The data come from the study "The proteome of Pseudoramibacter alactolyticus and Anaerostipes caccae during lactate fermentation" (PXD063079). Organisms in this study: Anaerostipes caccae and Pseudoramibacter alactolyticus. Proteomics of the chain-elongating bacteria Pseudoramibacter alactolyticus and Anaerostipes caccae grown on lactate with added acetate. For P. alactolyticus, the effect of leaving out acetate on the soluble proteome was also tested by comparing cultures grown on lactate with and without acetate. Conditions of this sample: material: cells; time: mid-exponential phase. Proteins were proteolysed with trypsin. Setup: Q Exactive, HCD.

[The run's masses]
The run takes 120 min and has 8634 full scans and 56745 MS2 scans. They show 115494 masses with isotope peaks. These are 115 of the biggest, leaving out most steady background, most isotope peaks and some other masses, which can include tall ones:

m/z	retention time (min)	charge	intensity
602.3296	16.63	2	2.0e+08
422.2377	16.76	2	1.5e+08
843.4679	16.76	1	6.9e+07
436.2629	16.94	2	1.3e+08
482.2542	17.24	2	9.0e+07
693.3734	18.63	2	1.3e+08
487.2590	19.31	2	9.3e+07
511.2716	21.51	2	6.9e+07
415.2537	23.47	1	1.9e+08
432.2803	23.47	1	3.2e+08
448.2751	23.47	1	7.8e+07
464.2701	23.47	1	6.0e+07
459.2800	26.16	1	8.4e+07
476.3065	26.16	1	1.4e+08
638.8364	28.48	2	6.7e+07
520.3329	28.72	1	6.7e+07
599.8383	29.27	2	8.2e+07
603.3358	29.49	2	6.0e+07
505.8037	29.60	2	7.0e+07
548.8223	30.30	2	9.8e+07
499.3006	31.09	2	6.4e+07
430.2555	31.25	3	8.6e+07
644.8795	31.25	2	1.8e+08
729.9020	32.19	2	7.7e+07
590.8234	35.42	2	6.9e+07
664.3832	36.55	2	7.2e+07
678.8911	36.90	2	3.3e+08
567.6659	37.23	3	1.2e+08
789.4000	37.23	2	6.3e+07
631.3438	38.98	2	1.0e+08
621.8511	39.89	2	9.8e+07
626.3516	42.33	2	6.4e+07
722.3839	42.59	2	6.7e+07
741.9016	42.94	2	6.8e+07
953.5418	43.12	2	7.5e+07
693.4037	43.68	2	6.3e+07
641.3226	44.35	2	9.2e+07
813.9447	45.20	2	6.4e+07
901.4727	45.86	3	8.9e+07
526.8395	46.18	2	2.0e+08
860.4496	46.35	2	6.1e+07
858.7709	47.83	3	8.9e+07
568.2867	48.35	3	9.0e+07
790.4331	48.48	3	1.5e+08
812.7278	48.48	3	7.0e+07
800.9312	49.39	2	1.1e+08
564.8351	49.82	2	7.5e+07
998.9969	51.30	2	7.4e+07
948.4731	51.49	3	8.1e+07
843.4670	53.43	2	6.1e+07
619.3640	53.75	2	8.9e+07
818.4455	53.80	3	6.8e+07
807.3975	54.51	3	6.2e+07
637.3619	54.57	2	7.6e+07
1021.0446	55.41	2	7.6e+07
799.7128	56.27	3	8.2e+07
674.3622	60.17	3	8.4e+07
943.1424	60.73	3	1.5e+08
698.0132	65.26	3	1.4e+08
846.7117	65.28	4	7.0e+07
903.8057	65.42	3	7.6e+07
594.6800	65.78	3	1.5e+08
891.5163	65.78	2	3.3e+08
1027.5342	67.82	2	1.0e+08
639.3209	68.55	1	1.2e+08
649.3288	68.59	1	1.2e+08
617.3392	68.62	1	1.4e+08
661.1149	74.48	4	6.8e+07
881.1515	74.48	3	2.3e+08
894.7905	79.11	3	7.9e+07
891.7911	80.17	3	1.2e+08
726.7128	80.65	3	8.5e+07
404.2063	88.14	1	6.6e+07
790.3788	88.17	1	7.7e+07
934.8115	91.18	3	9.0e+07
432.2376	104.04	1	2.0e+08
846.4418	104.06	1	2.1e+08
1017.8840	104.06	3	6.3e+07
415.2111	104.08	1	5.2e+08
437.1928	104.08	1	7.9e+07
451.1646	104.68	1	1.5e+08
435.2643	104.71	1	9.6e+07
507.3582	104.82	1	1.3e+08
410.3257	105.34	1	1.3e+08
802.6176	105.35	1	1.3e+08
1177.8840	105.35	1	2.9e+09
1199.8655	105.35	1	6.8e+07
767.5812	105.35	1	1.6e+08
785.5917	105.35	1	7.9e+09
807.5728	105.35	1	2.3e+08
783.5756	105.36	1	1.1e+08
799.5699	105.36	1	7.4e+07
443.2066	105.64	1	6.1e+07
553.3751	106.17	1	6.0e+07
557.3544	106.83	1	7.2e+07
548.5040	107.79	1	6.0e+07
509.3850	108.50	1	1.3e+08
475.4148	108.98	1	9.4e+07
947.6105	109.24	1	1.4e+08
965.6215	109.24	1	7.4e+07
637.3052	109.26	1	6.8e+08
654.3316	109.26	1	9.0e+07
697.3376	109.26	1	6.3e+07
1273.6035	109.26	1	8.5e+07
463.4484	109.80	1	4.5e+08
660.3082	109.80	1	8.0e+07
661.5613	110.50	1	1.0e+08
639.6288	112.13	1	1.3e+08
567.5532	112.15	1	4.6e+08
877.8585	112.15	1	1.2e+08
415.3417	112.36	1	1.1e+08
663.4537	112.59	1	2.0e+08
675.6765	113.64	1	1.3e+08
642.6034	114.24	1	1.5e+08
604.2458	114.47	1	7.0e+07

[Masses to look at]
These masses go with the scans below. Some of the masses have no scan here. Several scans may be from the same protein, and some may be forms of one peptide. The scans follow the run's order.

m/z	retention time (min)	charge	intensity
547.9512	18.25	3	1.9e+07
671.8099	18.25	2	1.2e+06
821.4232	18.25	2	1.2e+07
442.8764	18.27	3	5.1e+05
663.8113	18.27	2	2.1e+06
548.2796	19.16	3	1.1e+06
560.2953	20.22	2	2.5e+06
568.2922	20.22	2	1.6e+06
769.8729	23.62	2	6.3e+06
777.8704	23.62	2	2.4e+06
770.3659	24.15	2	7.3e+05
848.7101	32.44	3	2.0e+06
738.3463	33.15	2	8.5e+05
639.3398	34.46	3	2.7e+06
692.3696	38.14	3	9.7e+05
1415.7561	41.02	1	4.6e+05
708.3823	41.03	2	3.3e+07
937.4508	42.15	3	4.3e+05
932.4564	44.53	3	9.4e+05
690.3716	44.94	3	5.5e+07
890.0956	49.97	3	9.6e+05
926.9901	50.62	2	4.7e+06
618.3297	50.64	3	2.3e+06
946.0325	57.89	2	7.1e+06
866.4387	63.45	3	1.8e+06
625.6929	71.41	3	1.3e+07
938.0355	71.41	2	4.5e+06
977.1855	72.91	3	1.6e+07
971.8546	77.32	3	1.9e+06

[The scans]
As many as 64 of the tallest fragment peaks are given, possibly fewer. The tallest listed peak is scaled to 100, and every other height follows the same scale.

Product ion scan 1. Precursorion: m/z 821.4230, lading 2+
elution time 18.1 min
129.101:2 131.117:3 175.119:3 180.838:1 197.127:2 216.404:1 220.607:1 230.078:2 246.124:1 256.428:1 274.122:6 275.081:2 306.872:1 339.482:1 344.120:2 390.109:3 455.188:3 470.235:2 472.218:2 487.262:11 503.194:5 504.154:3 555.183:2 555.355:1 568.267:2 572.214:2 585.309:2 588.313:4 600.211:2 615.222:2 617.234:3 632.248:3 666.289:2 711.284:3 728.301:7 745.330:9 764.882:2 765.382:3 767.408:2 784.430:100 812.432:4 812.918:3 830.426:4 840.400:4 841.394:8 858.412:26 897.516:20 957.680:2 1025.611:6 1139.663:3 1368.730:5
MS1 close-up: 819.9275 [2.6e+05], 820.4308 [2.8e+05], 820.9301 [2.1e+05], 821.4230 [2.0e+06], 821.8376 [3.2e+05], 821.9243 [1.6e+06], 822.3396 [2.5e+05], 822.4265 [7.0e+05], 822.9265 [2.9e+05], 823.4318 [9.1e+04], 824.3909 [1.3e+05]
Fragment ions:
- 175.119: y1 +R
- 487.262: y5
- 588.313: y6 +T
- 784.430: y8 +PV
- 897.516: y9 +I
- 1025.611: y10 +K
- 1139.663: y11 +N
- 1368.730: y13 +ND
- 764.882: y14(2+) +C[Carbamidomethyl]
- 274.122: b2 +IC[Carbamidomethyl]
- 503.194: b4 +ND
- 617.234: b5 +N
- 745.330: b6 +K
- 858.412: b7 +I
- 470.235: y5-NH3
- 767.408: y8-NH3
- 600.211: b5-NH3
- 728.301: b6-NH3
- 840.400: b7-H2O
- 841.394: b7-NH3
- 246.124: a2
- 812.918: precursor-NH3(2+)
- 197.127: int. PV
- 230.078: int. ND
- 275.081: int. C[Carbamidomethyl]N
- 344.120: int. NDN
- 390.109: int. C[Carbamidomethyl]ND
- 472.218: int. NDNK
- 504.154: int. C[Carbamidomethyl]NDN
- 765.382: y14(2+) isotope
Candidates:
1. IC[Carbamidomethyl]NDNKIPVTPSGAR, 99%

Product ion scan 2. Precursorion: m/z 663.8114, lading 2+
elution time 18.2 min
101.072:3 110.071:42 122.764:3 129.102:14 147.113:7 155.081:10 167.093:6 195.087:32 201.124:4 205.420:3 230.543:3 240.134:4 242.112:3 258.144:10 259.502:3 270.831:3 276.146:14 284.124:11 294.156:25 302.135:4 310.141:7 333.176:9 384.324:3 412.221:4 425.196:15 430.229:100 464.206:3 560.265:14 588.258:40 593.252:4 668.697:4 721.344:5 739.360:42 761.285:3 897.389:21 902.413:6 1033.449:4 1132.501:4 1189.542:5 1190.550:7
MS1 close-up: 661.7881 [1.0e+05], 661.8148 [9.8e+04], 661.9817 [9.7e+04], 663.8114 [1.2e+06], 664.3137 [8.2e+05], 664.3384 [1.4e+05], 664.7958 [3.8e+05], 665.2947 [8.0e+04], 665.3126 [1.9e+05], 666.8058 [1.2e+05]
Fragment ions:
- 147.113: y1 +K
- 333.176: y3 +GE
- 430.229: y4 +P
- 739.360: y7 +PPD
- 1189.542: y11
- 195.087: b2 +HG
- 294.156: b3 +V
- 425.196: b4 +M
- 588.258: b5 +Y
- 897.389: b8 +PPD
- 129.102: y1-H2O
- 258.144: y2-H2O
- 412.221: y4-H2O
- 721.344: y7-H2O
- 276.146: b3-H2O
- 167.093: a2
- 560.265: a5
- 155.081: int. PG
- 284.124: int. PGE
- 310.141: int. PPD
- 593.252: int. PPDPGE
- 110.071: H immonium
- 1190.550: y11 isotope
Candidates:
1. HGVMYPPDPGEK, 99%

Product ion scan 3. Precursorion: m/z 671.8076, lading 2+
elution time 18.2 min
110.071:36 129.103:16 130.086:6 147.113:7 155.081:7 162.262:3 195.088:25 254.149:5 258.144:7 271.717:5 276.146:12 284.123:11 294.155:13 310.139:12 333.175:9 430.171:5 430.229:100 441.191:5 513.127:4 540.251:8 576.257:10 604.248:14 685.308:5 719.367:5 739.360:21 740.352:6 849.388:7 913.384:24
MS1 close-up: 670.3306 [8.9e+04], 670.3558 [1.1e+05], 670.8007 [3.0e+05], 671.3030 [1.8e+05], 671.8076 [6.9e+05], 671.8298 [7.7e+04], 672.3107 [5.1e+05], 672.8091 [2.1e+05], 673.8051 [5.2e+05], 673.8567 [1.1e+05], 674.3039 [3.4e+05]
Compared with scan 2, the neutral mass is about 15.99 Da heavier. Shared peaks include scan 2's b2, b3, y1, y3, y4 and y7. Moved by the same mass: scan 2's b4 to 441.191, b5 to 604.248, b8 to 913.384.
Fragment ions:
- 147.113: y1 +K
- 333.175: y3 +GE
- 430.229: y4 +P
- 739.360: y7 +PPD
- 195.088: b2 +HG
- 294.155: b3 +V
- 441.191: b4 +M[Oxidation]
- 604.248: b5 +Y
- 913.384: b8 +PPD
- 129.103: y1-H2O
- 130.086: y1-NH3
- 258.144: y2-H2O
- 276.146: b3-H2O
- 540.251: b5-CH4SO
- 849.388: b8-CH4SO
- 576.257: a5
- 155.081: int. PG
- 284.123: int. PGE
- 310.139: int. PPD
- 110.071: H immonium
Candidates:
1. HGVM[Oxidation]YPPDPGEK, 99%

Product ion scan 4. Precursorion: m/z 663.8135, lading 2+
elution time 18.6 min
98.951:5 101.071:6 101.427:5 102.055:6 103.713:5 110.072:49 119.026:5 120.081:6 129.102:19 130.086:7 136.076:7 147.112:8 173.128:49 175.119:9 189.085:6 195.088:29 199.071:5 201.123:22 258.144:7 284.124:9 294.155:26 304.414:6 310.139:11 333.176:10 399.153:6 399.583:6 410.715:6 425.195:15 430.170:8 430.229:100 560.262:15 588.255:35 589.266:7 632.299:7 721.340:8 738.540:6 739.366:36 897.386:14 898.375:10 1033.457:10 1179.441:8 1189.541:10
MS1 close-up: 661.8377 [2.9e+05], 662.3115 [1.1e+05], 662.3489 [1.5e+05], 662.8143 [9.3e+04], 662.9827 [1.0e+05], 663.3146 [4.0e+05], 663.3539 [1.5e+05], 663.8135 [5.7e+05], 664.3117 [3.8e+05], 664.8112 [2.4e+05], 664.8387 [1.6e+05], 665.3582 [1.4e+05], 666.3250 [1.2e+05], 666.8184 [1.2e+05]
The same precursor as scan 2 and at about the same time. The peaks in common include that scan's b4, b5, b8, y1, y3, y4, y7 and y11.
Fragment ions:
- 147.112: y1 +K
- 333.176: y3 +GE
- 430.229: y4 +P
- 739.366: y7 +PPD
- 1033.457: y9 +MY
- 1189.541: y11 +GV
- 195.088: b2 +HG
- 294.155: b3 +V
- 425.195: b4 +M
- 588.255: b5 +Y
- 897.386: b8 +PPD
- 129.102: y1-H2O
- 130.086: y1-NH3
- 258.144: y2-H2O
- 721.340: y7-H2O
- 560.262: a5
- 284.124: int. PGE
- 310.139: int. PPD
- 399.153: int. DPGE
- 102.055: E immonium
- 110.072: H immonium
- 136.076: Y immonium
Candidates:
1. HGVMYPPDPGEK, 99%

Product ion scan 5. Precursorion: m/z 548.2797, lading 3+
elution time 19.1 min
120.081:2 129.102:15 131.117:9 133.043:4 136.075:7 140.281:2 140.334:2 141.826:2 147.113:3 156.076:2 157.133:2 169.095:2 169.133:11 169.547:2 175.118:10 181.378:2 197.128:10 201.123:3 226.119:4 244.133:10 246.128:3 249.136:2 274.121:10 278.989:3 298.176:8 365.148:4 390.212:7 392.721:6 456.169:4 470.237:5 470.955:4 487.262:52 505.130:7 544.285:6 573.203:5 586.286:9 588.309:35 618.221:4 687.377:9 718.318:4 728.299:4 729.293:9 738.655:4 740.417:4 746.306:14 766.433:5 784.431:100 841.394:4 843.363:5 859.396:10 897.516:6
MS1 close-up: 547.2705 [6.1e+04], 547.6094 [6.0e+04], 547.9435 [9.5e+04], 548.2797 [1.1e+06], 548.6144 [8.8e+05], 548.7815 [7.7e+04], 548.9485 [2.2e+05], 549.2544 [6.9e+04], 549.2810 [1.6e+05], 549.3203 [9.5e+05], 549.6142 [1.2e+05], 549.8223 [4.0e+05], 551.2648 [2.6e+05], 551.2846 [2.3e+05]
Fragment ions:
- 175.118: y1 +R
- 390.212: y4 +SGA
- 487.262: y5 +P
- 244.133: y5(2+)
- 588.309: y6 +T
- 687.377: y7 +V
- 784.431: y8 +P
- 392.721: y8(2+)
- 897.516: y9 +I
- 274.121: b2 +IC[Carbamidomethyl]
- 618.221: b5 +NDN[Deamidated]
- 746.306: b6 +K
- 859.396: b7 +I
- 470.237: y5-NH3
- 766.433: y8-H2O
- 728.299: b6-H2O
- 729.293: b6-NH3
- 365.148: b6-NH3(2+)
- 841.394: b7-H2O
- 246.128: a2
- 718.318: a6
- 169.133: int. PV-CO
- 197.128: int. PV
- 201.123: int. VT
- 298.176: int. PVT
- 505.130: int. C[Carbamidomethyl]NDN[Deamidated]
- 133.043: C(cam) immonium
Candidates:
1. IC[Carbamidomethyl]NDN[Deamidated]KIPVTPSGAR, 45%
2. IC[Carbamidomethyl]N[Deamidated]DNKIPVTPSGAR, 40%
Localization is not certain.

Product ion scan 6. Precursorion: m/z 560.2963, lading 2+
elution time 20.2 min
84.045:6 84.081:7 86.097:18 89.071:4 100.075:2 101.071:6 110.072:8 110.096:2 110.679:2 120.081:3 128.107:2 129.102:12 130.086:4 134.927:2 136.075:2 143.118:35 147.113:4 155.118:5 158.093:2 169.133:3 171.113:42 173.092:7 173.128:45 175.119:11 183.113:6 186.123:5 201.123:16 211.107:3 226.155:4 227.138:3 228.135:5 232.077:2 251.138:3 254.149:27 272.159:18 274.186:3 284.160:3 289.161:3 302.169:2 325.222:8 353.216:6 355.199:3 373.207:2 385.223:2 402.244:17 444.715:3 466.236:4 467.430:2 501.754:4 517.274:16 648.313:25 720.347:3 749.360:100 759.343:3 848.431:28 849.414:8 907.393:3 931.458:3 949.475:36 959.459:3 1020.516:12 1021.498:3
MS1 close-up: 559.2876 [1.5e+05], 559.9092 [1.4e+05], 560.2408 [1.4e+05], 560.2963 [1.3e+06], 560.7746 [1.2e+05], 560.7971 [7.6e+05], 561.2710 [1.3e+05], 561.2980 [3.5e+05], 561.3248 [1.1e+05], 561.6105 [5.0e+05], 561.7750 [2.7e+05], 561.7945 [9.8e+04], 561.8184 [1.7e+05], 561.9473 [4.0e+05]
Fragment ions:
- 175.119: y1 +R
- 274.186: y2 +V
- 402.244: y3 +Q
- 517.274: y4 +D
- 648.313: y5 +M
- 749.360: y6 +T
- 848.431: y7 +V
- 949.475: y8 +T
- 1020.516: y9 +A
- 171.113: b2 +VA
- 272.159: b3 +T
- 158.093: y1-NH3
- 385.223: y3-NH3
- 931.458: y8-H2O
- 466.236: y8-H2O(2+)
- 501.754: y9-H2O(2+)
- 254.149: b3-H2O
- 353.216: b4-H2O
- 143.118: a2
- 173.092: int. AT
- 173.128: int. TV-CO
- 183.113: int. TV-H2O
- 201.123: int. TV
- 228.135: int. QV
- 284.160: int. TVT-H2O
- 302.169: int. TVT
- 373.207: int. ATVT
- 84.045: Q-NH3 immonium
- 101.071: Q immonium
Candidates:
1. VATVTMDQVR, 99%

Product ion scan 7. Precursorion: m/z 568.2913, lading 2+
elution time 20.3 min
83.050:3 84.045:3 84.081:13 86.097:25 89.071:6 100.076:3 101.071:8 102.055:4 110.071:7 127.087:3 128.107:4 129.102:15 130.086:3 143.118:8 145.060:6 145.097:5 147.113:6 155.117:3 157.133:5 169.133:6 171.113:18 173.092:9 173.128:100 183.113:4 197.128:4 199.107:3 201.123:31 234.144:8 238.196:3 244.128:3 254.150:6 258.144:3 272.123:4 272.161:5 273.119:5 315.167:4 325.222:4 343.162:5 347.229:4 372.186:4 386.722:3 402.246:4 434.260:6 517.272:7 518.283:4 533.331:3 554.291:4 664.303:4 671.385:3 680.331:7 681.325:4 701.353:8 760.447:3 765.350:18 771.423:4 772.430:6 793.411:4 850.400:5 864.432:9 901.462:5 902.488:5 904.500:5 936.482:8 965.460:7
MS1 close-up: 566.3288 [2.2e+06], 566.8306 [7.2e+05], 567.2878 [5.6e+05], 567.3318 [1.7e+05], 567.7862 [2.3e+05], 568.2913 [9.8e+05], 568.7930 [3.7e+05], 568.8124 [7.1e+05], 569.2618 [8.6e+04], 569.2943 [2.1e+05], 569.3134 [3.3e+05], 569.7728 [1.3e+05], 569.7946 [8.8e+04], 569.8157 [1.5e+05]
Compared with scan 6, this peptide measures about 15.99 Da heavier. Shared peaks include scan 6's b2, b3, y3 and y4. Shifted by that mass: that scan's y5 to 664.303, y6 to 765.350, y7 to 864.432, y8 to 965.460.
Fragment ions:
- 402.246: y3 +QVR
- 517.272: y4 +D
- 664.303: y5 +M[Oxidation]
- 765.350: y6 +T
- 864.432: y7 +V
- 965.460: y8 +T
- 171.113: b2 +VA
- 272.161: b3 +T
- 701.353: y6-CH4SO
- 254.150: b3-H2O
- 143.118: a2
- 84.045: Q-NH3 immonium
- 101.071: Q immonium
Candidates:
1. VATVTM[Oxidation]DQVR, 99%

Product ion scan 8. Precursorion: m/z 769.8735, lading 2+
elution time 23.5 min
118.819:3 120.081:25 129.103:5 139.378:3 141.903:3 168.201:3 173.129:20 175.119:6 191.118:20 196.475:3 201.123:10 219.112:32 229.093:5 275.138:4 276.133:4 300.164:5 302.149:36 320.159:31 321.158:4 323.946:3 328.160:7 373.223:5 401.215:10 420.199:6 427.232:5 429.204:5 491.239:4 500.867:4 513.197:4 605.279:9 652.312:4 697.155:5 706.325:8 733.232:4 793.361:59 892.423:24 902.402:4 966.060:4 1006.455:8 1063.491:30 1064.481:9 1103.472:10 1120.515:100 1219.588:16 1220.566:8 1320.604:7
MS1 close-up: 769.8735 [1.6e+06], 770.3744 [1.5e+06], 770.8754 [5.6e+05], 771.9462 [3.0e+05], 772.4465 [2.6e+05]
Fragment ions:
- 175.119: y1 +R
- 420.199: y4 +GGM
- 491.239: y5 +A
- 605.279: y6 +N
- 706.325: y7 +T
- 793.361: y8 +S
- 892.423: y9 +V
- 1006.455: y10 +N
- 1063.491: y11 +G
- 1120.515: y12 +G
- 1219.588: y13 +V
- 219.112: b2 +FA
- 320.159: b3 +T
- 1103.472: y12-NH3
- 652.312: y14-NH3(2+)
- 302.149: b3-H2O
- 401.215: b4-H2O
- 191.118: a2
- 173.129: int. TV-CO
- 201.123: int. TV
- 229.093: int. GGN
- 328.160: int. VGGN
- 120.081: F immonium
Candidates:
1. FATVGGNVSTNAGGMR, 99%

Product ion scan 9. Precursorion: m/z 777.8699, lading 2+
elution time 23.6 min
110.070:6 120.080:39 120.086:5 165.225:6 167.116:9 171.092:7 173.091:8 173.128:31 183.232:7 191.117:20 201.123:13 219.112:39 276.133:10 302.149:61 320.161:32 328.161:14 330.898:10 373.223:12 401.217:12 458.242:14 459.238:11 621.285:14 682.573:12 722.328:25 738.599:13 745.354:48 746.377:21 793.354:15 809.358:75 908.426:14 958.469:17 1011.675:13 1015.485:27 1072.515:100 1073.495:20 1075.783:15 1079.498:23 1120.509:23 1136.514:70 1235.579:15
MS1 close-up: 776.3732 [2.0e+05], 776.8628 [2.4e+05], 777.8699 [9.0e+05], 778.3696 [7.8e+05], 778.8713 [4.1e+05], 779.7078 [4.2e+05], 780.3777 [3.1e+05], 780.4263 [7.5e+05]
Relative to scan 8, the neutral mass is about 15.99 Da heavier. Shared peaks include scan 8's b2 and b3. Moved by the same mass: scan 8's y6 to 621.285, y7 to 722.328, y8 to 809.358, y9 to 908.426, y11 to 1079.498.
Fragment ions:
- 621.285: y6
- 722.328: y7 +T
- 809.358: y8 +S
- 908.426: y9 +V
- 1079.498: y11 +GN
- 1136.514: y12 +G
- 1235.579: y13 +V
- 219.112: b2 +FA
- 320.161: b3 +T
- 746.377: b8
- 745.354: y8-CH4SO
- 958.469: y10-CH4SO
- 1015.485: y11-CH4SO
- 1072.515: y12-CH4SO
- 302.149: b3-H2O
- 401.217: b4-H2O
- 458.242: b5-H2O
- 191.117: a2
- 173.091: int. AT
- 173.128: int. TV-CO
- 201.123: int. TV
- 328.161: int. VGGN
- 120.080: F immonium
Candidates:
1. FATVGGNVSTNAGGM[Oxidation]R, 99%

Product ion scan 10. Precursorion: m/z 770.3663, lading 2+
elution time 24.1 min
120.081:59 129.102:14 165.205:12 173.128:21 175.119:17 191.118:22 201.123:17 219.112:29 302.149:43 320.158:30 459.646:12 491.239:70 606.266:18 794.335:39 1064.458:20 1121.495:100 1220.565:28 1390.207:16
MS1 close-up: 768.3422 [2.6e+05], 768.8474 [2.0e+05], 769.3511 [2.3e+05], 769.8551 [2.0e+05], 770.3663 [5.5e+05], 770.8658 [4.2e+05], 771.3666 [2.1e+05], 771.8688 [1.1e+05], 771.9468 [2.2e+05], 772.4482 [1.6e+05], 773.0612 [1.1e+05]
Compared with scan 8, this peptide measures about 0.99 Da heavier. Recurring here: scan 8's b2, b3, y1 and y5. Moved by the same mass: that scan's y6 to 606.266, y8 to 794.335, y12 to 1121.495, y13 to 1220.565.
Fragment ions:
- 175.119: y1 +R
- 491.239: y5
- 606.266: y6 +N[Deamidated]
- 794.335: y8 +ST
- 1121.495: y12
- 1220.565: y13 +V
- 219.112: b2 +FA
- 320.158: b3 +T
- 302.149: b3-H2O
- 191.118: a2
- 173.128: int. TV-CO
- 201.123: int. TV
- 120.081: F immonium
Candidates:
1. FATVGGNVSTN[Deamidated]AGGMR, 99%

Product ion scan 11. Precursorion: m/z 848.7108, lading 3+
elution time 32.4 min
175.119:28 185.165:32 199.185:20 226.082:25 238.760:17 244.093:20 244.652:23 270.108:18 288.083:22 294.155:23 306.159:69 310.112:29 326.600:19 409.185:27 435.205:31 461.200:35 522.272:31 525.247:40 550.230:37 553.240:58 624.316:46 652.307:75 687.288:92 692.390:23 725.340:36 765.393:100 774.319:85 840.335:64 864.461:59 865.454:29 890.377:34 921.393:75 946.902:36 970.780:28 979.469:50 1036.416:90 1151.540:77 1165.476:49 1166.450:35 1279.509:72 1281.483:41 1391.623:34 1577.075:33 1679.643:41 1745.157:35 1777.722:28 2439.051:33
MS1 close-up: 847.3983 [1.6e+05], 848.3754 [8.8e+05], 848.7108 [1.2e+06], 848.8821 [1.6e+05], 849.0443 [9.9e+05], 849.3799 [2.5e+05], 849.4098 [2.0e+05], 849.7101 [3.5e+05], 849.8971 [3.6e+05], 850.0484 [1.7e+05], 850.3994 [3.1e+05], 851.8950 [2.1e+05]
Fragment ions:
- 175.119: y1 +R
- 306.159: y2 +M
- 435.205: y3 +E
- 550.230: y4 +D
- 687.288: y5 +H
- 774.319: y6 +S
- 921.393: y7 +F
- 461.200: y7(2+)
- 1036.416: y8 +D
- 1165.476: y9 +E
- 1279.509: y10 +N
- 1679.643: y14
- 840.335: y14(2+)
- 553.240: b6
- 652.307: b7 +V
- 765.393: b8 +I
- 864.461: b9 +V
- 1151.540: b12 +DGD
- 525.247: a6
- 624.316: a7
- 226.082: int. NE-H2O
- 244.093: int. NE
- 288.083: int. DGD
- 294.155: int. GHV
- 409.185: int. N[Deamidated]GHV
Candidates:
1. TAAN[Deamidated]GHVIVDGDINEDFSHDEMR with an M+1 precursor, 90%

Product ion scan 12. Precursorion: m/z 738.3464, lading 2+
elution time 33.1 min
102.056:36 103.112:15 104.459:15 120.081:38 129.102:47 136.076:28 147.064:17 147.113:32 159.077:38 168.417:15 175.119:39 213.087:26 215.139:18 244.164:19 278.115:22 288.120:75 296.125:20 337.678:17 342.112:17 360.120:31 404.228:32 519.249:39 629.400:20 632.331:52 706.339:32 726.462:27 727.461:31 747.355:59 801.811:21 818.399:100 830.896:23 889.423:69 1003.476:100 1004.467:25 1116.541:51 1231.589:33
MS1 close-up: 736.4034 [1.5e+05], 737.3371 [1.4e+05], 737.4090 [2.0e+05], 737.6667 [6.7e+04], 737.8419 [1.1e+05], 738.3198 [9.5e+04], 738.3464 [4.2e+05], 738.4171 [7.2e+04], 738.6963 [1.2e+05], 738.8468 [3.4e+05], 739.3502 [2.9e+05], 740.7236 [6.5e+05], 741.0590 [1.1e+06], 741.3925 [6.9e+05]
Fragment ions:
- 175.119: y1 +R
- 404.228: y4 +SAA
- 519.249: y5 +D
- 632.331: y6 +I
- 747.355: y7 +D
- 818.399: y8 +A
- 889.423: y9 +A
- 1003.476: y10 +N
- 1231.589: y12 +DL
- 360.120: b3 +M[Oxidation]PD
- 296.125: b3-CH4SO
- 342.112: b3-H2O
- 706.339: precursor-CH4SO(2+)
- 159.077: int. SA
- 213.087: int. PD
Candidates:
1. M[Oxidation]PDLNAADIDSAAR, 99%

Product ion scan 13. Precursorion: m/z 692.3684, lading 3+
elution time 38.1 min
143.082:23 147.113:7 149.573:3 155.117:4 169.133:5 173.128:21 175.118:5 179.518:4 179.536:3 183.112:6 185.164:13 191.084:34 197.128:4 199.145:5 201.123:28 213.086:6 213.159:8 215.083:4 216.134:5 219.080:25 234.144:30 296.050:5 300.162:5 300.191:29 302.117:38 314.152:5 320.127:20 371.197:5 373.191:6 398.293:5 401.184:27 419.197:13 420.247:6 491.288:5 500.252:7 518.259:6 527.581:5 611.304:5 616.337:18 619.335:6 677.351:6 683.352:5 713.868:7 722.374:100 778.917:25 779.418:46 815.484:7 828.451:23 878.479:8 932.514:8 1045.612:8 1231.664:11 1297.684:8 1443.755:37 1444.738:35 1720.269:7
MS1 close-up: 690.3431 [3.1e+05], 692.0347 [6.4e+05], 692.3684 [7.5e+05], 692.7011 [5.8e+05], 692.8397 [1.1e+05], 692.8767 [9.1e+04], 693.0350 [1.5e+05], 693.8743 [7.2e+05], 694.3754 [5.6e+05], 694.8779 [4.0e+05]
Fragment ions:
- 147.113: y1 +K
- 234.144: y2 +S
- 420.247: y4 +SV
- 677.351: y7 +EGA
- 932.514: y9 +VR
- 1231.664: y12 +GEI
- 616.337: y12(2+)
- 1443.755: y14 +PD
- 722.374: y14(2+)
- 778.917: y15(2+) +L
- 828.451: y16(2+) +V
- 219.080: b2 +SM
- 320.127: b3 +T
- 419.197: b4 +V
- 518.259: b5 +V
- 216.134: y2-H2O
- 713.868: y14-NH3(2+)
- 302.117: b3-H2O
- 401.184: b4-H2O
- 500.252: b5-H2O
- 191.084: a2
- 173.128: int. TV-CO
- 183.112: int. TV-H2O
- 185.164: int. VL-CO
- 199.145: int. VV
- 201.123: int. TV
- 213.086: int. PD
- 213.159: int. VL
- 300.191: int. TVV
- 611.304: int. PDGEIV
- 779.418: y15(2+) isotope
Candidates:
1. SMTVVLPDGEIVREGASVSK with an M+1 precursor, 99%

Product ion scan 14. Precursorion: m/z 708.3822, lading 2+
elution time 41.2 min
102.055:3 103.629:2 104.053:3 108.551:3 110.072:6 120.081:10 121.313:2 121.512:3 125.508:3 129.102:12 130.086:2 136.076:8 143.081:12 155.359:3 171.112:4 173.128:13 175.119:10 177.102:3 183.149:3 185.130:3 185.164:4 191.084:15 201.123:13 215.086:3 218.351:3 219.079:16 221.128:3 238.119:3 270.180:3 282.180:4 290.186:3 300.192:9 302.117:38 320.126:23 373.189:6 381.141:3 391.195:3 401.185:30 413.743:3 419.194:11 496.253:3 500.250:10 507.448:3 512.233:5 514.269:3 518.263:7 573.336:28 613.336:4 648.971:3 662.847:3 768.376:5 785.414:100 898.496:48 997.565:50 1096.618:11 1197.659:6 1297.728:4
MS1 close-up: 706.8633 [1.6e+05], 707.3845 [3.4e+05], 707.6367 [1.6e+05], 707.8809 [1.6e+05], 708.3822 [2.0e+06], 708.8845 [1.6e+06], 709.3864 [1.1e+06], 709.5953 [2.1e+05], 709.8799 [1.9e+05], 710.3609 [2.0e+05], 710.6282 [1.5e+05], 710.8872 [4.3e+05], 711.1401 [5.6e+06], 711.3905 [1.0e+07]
Fragment ions:
- 175.119: y1 +R
- 573.336: y5
- 785.414: y7 +PD
- 898.496: y8 +L
- 997.565: y9 +V
- 219.079: b2 +SM
- 320.126: b3 +T
- 419.194: b4 +V
- 518.263: b5 +V
- 302.117: b3-H2O
- 401.185: b4-H2O
- 500.250: b5-H2O
- 613.336: b6-H2O
- 191.084: a2
- 173.128: int. TV-CO
- 201.123: int. TV
- 282.180: int. TVV-H2O
- 300.192: int. TVV
- 512.233: int. PDGEI
- 102.055: E immonium
- 104.053: M immonium
Candidates:
1. SMTVVLPDGEIVR, 99%

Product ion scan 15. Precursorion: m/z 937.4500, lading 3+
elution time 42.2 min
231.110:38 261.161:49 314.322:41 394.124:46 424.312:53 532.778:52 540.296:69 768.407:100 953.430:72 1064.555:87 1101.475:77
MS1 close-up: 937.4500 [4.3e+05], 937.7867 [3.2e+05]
Fragment ions:
- 953.430: y8
- 261.161: b2 +LF
- 540.296: b5 +AAH
- 768.407: b7 +LD
- 1064.555: b10 +PQA
- 532.778: b10(2+)
Candidates:
1. LFAAHLDPQALEFM[Oxidation]EKDVTM[Oxidation]DTQK, 60%

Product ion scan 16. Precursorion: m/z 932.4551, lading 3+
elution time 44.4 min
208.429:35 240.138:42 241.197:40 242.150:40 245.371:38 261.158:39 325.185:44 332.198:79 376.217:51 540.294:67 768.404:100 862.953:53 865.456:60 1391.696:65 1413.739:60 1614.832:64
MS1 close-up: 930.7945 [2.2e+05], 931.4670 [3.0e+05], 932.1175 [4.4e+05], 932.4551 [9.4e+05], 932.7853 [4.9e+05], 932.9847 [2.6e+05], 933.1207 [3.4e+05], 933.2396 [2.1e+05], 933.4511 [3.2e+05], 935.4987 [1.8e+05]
Fragment ions:
- 376.217: y3 +TQK
- 261.158: b2 +LF
- 332.198: b3 +A
- 540.294: b5 +AH
- 768.404: b7 +LD
- 865.456: b8 +P
Candidates:
1. LFAAHLDPQALEFM[Oxidation]EKDVTMDTQK with an M+1 precursor, 50%
2. LFAAHLDPQALEFMEKDVTM[Oxidation]DTQK with an M+1 precursor, 35%
Localization is not certain.

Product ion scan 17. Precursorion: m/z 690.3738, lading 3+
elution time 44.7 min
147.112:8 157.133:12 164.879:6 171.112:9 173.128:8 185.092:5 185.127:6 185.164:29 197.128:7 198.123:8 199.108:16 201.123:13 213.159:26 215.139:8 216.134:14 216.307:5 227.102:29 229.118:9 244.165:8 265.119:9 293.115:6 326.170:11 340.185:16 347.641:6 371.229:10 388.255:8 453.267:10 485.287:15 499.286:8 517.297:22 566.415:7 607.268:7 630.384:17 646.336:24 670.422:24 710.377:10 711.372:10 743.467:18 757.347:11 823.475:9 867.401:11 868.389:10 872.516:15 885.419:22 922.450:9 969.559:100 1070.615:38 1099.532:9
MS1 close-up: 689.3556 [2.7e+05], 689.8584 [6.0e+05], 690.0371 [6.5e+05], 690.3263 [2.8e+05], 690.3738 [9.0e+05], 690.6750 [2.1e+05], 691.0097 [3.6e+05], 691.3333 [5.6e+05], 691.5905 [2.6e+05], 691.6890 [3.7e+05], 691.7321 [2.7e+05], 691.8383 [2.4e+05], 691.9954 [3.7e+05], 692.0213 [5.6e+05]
Fragment ions:
- 147.112: y1 +K
- 388.255: y3 +QL
- 517.297: y4 +E
- 630.384: y5 +I
- 743.467: y6 +I
- 872.516: y7 +E
- 969.559: y8 +P
- 485.287: y8(2+)
- 1070.615: y9 +T
- 216.134: b2 +SK
- 757.347: b6
- 885.419: b7 +Q
- 1099.532: b9 +IT
- 371.229: y3-NH3
- 499.286: y4-H2O
- 198.123: b2-H2O
- 199.108: b2-NH3
- 867.401: b7-H2O
- 868.389: b7-NH3
- 197.128: int. IT-H2O
- 215.139: int. IT
- 227.102: int. PE
- 265.119: int. YT
- 340.185: int. PEI
- 453.267: int. PEII
Candidates:
1. SKYTYNQITPEIIEQLK with an M+1 precursor, 99%

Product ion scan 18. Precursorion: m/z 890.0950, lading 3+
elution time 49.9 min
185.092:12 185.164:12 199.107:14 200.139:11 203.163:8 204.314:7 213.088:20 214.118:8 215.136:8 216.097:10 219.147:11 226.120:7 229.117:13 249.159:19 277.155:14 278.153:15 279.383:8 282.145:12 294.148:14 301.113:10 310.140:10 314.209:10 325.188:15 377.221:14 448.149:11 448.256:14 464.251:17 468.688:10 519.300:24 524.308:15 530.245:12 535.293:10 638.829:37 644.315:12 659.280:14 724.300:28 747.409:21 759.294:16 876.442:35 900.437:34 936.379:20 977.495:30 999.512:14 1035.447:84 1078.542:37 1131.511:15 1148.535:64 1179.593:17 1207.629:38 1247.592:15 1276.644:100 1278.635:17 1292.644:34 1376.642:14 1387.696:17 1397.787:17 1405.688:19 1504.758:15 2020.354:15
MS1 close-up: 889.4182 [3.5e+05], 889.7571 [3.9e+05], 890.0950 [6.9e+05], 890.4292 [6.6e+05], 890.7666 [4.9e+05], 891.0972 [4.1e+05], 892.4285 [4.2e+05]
Fragment ions:
- 278.153: y2 +MK
- 377.221: y3 +V
- 448.256: y4 +A
- 519.300: y5 +A
- 747.409: y7 +EV
- 876.442: y8 +E
- 977.495: y9 +T
- 1078.542: y10 +T
- 1179.593: y11 +T
- 1292.644: y12 +P[Oxidation]
- 277.155: b2 +IY
- 724.300: b6
- 936.379: b8 +PD
- 1035.447: b9 +V
- 1148.535: b10 +L
- 1247.592: b11 +V
- 1376.642: b12 +E
- 1131.511: b10-NH3
- 249.159: a2
- 185.092: int. PD-CO
- 213.088: int. PD
- 229.117: int. VE
- 301.113: int. GEN
- 448.149: int. GENM[Oxidation]
- 524.308: int. PDVLV
Candidates:
1. IYGENM[Oxidation]PDVLVEP[Oxidation]TTTEEVAAVMK, 90%
2. IYGENM[Oxidation]P[Oxidation]DVLVEPTTTEEVAAVMK, 10%
Localization is not certain.

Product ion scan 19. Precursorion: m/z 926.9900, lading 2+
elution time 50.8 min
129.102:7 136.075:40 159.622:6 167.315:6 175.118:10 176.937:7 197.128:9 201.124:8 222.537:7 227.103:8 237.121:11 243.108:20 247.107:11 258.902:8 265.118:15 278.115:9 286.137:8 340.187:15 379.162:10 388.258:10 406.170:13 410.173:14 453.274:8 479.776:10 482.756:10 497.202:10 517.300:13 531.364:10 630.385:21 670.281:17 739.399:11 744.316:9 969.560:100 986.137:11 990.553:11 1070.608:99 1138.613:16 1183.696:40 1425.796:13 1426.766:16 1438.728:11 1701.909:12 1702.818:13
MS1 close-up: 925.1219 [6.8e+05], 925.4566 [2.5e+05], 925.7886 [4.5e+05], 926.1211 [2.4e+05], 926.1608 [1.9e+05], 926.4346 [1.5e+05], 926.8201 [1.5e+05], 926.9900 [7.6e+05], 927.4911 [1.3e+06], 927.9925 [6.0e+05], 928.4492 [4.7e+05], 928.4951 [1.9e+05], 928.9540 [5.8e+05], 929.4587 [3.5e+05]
Fragment ions:
- 388.258: y3 +QLK
- 517.300: y4 +E
- 630.385: y5 +I
- 969.560: y8 +PEI
- 1070.608: y9 +T
- 1183.696: y10 +I
- 1425.796: y12 +NQ
- 265.118: b2 +YT
- 670.281: b5 +YNQ
- 129.102: y1-H2O
- 247.107: b2-H2O
- 410.173: b3-H2O
- 237.121: a2
- 227.103: int. PE
- 243.108: int. NQ
- 278.115: int. YN
- 340.187: int. PEI
- 379.162: int. TYN
- 406.170: int. YNQ
- 453.274: int. PEII
- 136.075: Y immonium
Candidates:
1. YTYNQITPEIIEQLK, 99%

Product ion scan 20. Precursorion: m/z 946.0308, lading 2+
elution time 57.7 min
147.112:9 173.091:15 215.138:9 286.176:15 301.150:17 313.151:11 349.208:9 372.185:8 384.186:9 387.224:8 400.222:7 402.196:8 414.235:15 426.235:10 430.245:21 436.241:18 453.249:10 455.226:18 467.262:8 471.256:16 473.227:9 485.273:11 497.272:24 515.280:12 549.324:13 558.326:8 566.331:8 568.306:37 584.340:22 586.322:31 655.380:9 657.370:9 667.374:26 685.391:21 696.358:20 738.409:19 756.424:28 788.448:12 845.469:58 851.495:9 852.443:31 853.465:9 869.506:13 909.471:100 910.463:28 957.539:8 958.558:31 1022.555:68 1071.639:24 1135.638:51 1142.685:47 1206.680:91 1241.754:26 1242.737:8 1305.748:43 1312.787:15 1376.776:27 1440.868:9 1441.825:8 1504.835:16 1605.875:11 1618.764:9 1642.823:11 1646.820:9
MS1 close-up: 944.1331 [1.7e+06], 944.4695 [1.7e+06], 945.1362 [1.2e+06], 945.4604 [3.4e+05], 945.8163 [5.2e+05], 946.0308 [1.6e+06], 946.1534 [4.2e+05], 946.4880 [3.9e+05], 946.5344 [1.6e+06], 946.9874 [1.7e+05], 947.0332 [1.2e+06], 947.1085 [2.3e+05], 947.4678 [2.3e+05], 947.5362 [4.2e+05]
Fragment ions:
- 147.112: y1 +K
- 349.208: y3 +TT
- 436.241: y4 +S
- 549.324: y5 +L
- 696.358: y6 +M[Oxidation]
- 852.443: y8 +GV
- 909.471: y9 +G
- 1022.555: y10 +L
- 1135.638: y11 +I
- 1206.680: y12 +A
- 1305.748: y13 +V
- 1376.776: y14 +A
- 1504.835: y16 +GA
- 1605.875: y17 +T
- 173.091: b2 +TA
- 286.176: b3 +L
- 387.224: b4 +T
- 515.280: b6 +GA
- 586.322: b7 +A
- 685.391: b8 +V
- 756.424: b9 +A
- 869.506: b10 +I
- 788.448: y8-CH4SO
- 845.469: y9-CH4SO
- 958.558: y10-CH4SO
- 1071.639: y11-CH4SO
- 1312.787: y14-CH4SO
- 426.235: b5-H2O
- 497.272: b6-H2O
- 568.306: b7-H2O
- 667.374: b8-H2O
- 738.409: b9-H2O
- 851.495: b10-H2O
- 558.326: a7
- 215.138: int. LT
- 301.150: int. TGAA
Candidates:
1. TALTGAAVAILGGVM[Oxidation]LSTTK, 99%

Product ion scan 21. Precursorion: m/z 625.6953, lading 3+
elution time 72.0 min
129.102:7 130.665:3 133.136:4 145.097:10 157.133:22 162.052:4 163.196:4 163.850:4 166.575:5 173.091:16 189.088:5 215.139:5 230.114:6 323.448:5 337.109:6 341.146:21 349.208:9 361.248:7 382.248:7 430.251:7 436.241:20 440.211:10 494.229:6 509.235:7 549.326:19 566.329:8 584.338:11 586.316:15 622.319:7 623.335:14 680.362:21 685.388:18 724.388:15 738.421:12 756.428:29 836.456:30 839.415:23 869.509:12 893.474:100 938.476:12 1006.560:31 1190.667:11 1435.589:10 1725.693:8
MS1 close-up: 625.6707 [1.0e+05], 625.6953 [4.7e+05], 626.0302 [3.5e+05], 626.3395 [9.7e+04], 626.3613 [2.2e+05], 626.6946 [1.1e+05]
Relative to scan 20, this peptide measures about 15.98 Da lighter. Recurring here: that scan's b2, b7, b8, b9, b10, y3, y4 and y5. Moved by the same mass: scan 20's y6 to 680.362, y8 to 836.456, y9 to 893.474, y10 to 1006.560.
Fragment ions:
- 349.208: y3 +TTK
- 436.241: y4 +S
- 549.326: y5 +L
- 680.362: y6 +M
- 836.456: y8 +GV
- 893.474: y9 +G
- 1006.560: y10 +L
- 1190.667: y12 +AI
- 173.091: b2 +TA
- 586.316: b7
- 685.388: b8 +V
- 756.428: b9 +A
- 869.509: b10 +I
- 129.102: y1-H2O
- 738.421: b9-H2O
- 145.097: a2
- 189.088: int. ST
- 215.139: int. LT
- 230.114: int. TGA
Candidates:
1. TALTGAAVAILGGVMLSTTK, 99%

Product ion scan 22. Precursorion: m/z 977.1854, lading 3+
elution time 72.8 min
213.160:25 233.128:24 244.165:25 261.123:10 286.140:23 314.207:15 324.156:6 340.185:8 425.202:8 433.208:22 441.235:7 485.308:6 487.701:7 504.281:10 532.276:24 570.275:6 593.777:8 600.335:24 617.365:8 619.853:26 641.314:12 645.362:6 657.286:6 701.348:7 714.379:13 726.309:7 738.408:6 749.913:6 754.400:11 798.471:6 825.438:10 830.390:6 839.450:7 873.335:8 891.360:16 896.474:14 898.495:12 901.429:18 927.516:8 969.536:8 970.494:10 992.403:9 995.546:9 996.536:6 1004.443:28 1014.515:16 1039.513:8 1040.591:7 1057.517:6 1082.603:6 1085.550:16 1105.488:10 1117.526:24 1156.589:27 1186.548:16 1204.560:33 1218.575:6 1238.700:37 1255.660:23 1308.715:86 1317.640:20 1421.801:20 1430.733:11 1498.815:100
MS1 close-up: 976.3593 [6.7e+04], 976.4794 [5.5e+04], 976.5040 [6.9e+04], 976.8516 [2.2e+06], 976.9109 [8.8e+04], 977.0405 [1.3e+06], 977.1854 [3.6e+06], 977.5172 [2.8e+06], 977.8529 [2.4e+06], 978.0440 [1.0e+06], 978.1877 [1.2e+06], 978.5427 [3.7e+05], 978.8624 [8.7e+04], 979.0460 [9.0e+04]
Fragment ions:
- 244.165: y2 +PK
- 485.308: y5 +AAV
- 798.471: y8 +EAI
- 927.516: y9 +E
- 1040.591: y10 +L
- 1238.700: y12 +PT
- 619.853: y12(2+)
- 1498.815: y14 +PY
- 749.913: y14(2+)
- 213.160: b2 +VI
- 314.207: b3 +T
- 738.408: b7
- 839.450: b8 +T
- 970.494: b9 +M
- 1057.517: b10 +S
- 1204.560: b11 +M[Oxidation]
- 1317.640: b12 +I
- 1430.733: b13 +I
- 1039.513: b10-H2O
- 1186.548: b11-H2O
- 324.156: int. PPE
- 425.202: int. TPPE
- 441.235: int. PTLE
- 570.275: int. PTLEE
- 641.314: int. PTLEEA
- 701.348: int. PYPTLE
Candidates:
1. VITPPETTMSM[Oxidation]IIPYPTLEEAIAAVPK with an M+1 precursor, 98%

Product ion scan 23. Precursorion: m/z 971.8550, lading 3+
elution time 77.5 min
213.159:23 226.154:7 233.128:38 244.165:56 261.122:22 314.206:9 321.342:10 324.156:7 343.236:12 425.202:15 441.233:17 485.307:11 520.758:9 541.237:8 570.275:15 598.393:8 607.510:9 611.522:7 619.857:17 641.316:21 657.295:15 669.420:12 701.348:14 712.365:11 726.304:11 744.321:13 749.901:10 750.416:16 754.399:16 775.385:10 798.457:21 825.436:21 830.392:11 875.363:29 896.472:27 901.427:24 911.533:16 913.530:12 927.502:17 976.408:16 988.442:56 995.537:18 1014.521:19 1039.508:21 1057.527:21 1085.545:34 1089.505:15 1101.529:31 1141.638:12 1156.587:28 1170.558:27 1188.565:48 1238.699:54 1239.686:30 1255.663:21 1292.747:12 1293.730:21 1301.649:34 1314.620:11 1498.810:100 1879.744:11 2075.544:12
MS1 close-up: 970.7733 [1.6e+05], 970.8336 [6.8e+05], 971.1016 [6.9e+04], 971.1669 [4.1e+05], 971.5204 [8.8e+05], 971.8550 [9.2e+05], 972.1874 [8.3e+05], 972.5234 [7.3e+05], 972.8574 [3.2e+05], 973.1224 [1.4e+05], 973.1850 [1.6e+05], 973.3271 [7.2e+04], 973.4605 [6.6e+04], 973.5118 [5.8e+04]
Fragment ions:
- 244.165: y2 +PK
- 343.236: y3 +V
- 485.307: y5 +AA
- 598.393: y6 +I
- 669.420: y7 +A
- 798.457: y8 +E
- 927.502: y9 +E
- 1141.638: y11 +TL
- 1238.699: y12 +P
- 619.857: y12(2+)
- 1498.810: y14 +PY
- 749.901: y14(2+)
- 213.159: b2 +VI
- 314.206: b3 +T
- 1057.527: b10
- 1188.565: b11 +M
- 1301.649: b12 +I
- 226.154: y2-H2O
- 1039.508: b10-H2O
- 1170.558: b11-H2O
- 233.128: int. PY-CO
- 261.122: int. PY
- 324.156: int. PPE
- 425.202: int. TPPE
- 441.233: int. PTLE
- 570.275: int. PTLEE
- 641.316: int. PTLEEA
- 701.348: int. PYPTLE
Candidates:
1. VITPPETTMSMIIPYPTLEEAIAAVPK with an M+1 precursor, 99%

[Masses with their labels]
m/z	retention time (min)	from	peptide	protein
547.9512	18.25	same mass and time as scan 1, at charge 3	IC[Carbamidomethyl]NDNKIPVTPSGAR	Putative glycolate oxidase, subunit GlcD (E6MHP5)
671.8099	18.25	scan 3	HGVM[Oxidation]YPPDPGEK	Putative glycolate oxidase, subunit GlcD (E6MHP5)
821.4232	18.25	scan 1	IC[Carbamidomethyl]NDNKIPVTPSGAR	Putative glycolate oxidase, subunit GlcD (E6MHP5)
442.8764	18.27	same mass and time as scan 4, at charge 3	HGVMYPPDPGEK	Putative glycolate oxidase, subunit GlcD (E6MHP5)
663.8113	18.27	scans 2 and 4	HGVMYPPDPGEK	Putative glycolate oxidase, subunit GlcD (E6MHP5)
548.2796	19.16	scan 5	IC[Carbamidomethyl]NDN[Deamidated]KIPVTPSGAR (site uncertain)	Putative glycolate oxidase, subunit GlcD (E6MHP5)
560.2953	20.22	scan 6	VATVTMDQVR	rplK
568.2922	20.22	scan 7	VATVTM[Oxidation]DQVR	rplK
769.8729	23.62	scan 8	FATVGGNVSTNAGGMR	Putative glycolate oxidase, subunit GlcD (E6MHP5)
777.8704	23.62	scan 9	FATVGGNVSTNAGGM[Oxidation]R	Putative glycolate oxidase, subunit GlcD (E6MHP5)
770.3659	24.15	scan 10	FATVGGNVSTN[Deamidated]AGGMR	Putative glycolate oxidase, subunit GlcD (E6MHP5)
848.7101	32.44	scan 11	TAAN[Deamidated]GHVIVDGDINEDFSHDEMR with an M+1 precursor	Putative glycolate oxidase, subunit GlcD (E6MHP5)
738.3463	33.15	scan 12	M[Oxidation]PDLNAADIDSAAR	rplK
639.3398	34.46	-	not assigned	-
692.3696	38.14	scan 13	SMTVVLPDGEIVREGASVSK with an M+1 precursor	Putative glycolate oxidase, subunit GlcD (E6MHP5)
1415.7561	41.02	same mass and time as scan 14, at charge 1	SMTVVLPDGEIVR	Putative glycolate oxidase, subunit GlcD (E6MHP5)
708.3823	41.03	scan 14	SMTVVLPDGEIVR	Putative glycolate oxidase, subunit GlcD (E6MHP5)
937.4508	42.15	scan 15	LFAAHLDPQALEFM[Oxidation]EKDVTM[Oxidation]DTQK (uncertain)	Putative glycolate oxidase, subunit GlcD (E6MHP5), if the peptide is right
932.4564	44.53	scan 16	LFAAHLDPQALEFM[Oxidation]EKDVTMDTQK with an M+1 precursor (site uncertain)	Putative glycolate oxidase, subunit GlcD (E6MHP5)
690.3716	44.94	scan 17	SKYTYNQITPEIIEQLK with an M+1 precursor	Putative glycolate oxidase, subunit GlcD (E6MHP5)
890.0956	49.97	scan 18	IYGENM[Oxidation]PDVLVEP[Oxidation]TTTEEVAAVMK (site uncertain)	Putative glycolate oxidase, subunit GlcD (E6MHP5)
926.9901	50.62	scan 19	YTYNQITPEIIEQLK	Putative glycolate oxidase, subunit GlcD (E6MHP5)
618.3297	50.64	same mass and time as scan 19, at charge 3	YTYNQITPEIIEQLK	Putative glycolate oxidase, subunit GlcD (E6MHP5)
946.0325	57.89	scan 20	TALTGAAVAILGGVM[Oxidation]LSTTK	Putative glycolate oxidase, subunit GlcD (E6MHP5)
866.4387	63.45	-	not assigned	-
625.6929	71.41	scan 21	TALTGAAVAILGGVMLSTTK	Putative glycolate oxidase, subunit GlcD (E6MHP5)
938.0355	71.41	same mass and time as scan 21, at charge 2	TALTGAAVAILGGVMLSTTK	Putative glycolate oxidase, subunit GlcD (E6MHP5)
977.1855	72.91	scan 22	VITPPETTMSM[Oxidation]IIPYPTLEEAIAAVPK with an M+1 precursor	Putative glycolate oxidase, subunit GlcD (E6MHP5)
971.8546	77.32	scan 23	VITPPETTMSMIIPYPTLEEAIAAVPK with an M+1 precursor	Putative glycolate oxidase, subunit GlcD (E6MHP5)

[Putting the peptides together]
- Scans 1, 2, 3, 4, 5, 8, 9, 10, 11, 13, 14, 16, 17, 18, 19, 20, 21, 22 and 23: 12 peptides of Putative glycolate oxidase, subunit GlcD (HMP0721_1530, E6MHP5). These scans cover residues 2-100, 132-159, 172-191 and 219-269 of its 478 residues. Scan 15 may belong here too.
- Scans 6, 7 and 12: 2 peptides of Large ribosomal subunit protein uL11 (rplK, E6MHT1). These scans cover residues 97-106 and 113-126 of its 141 residues.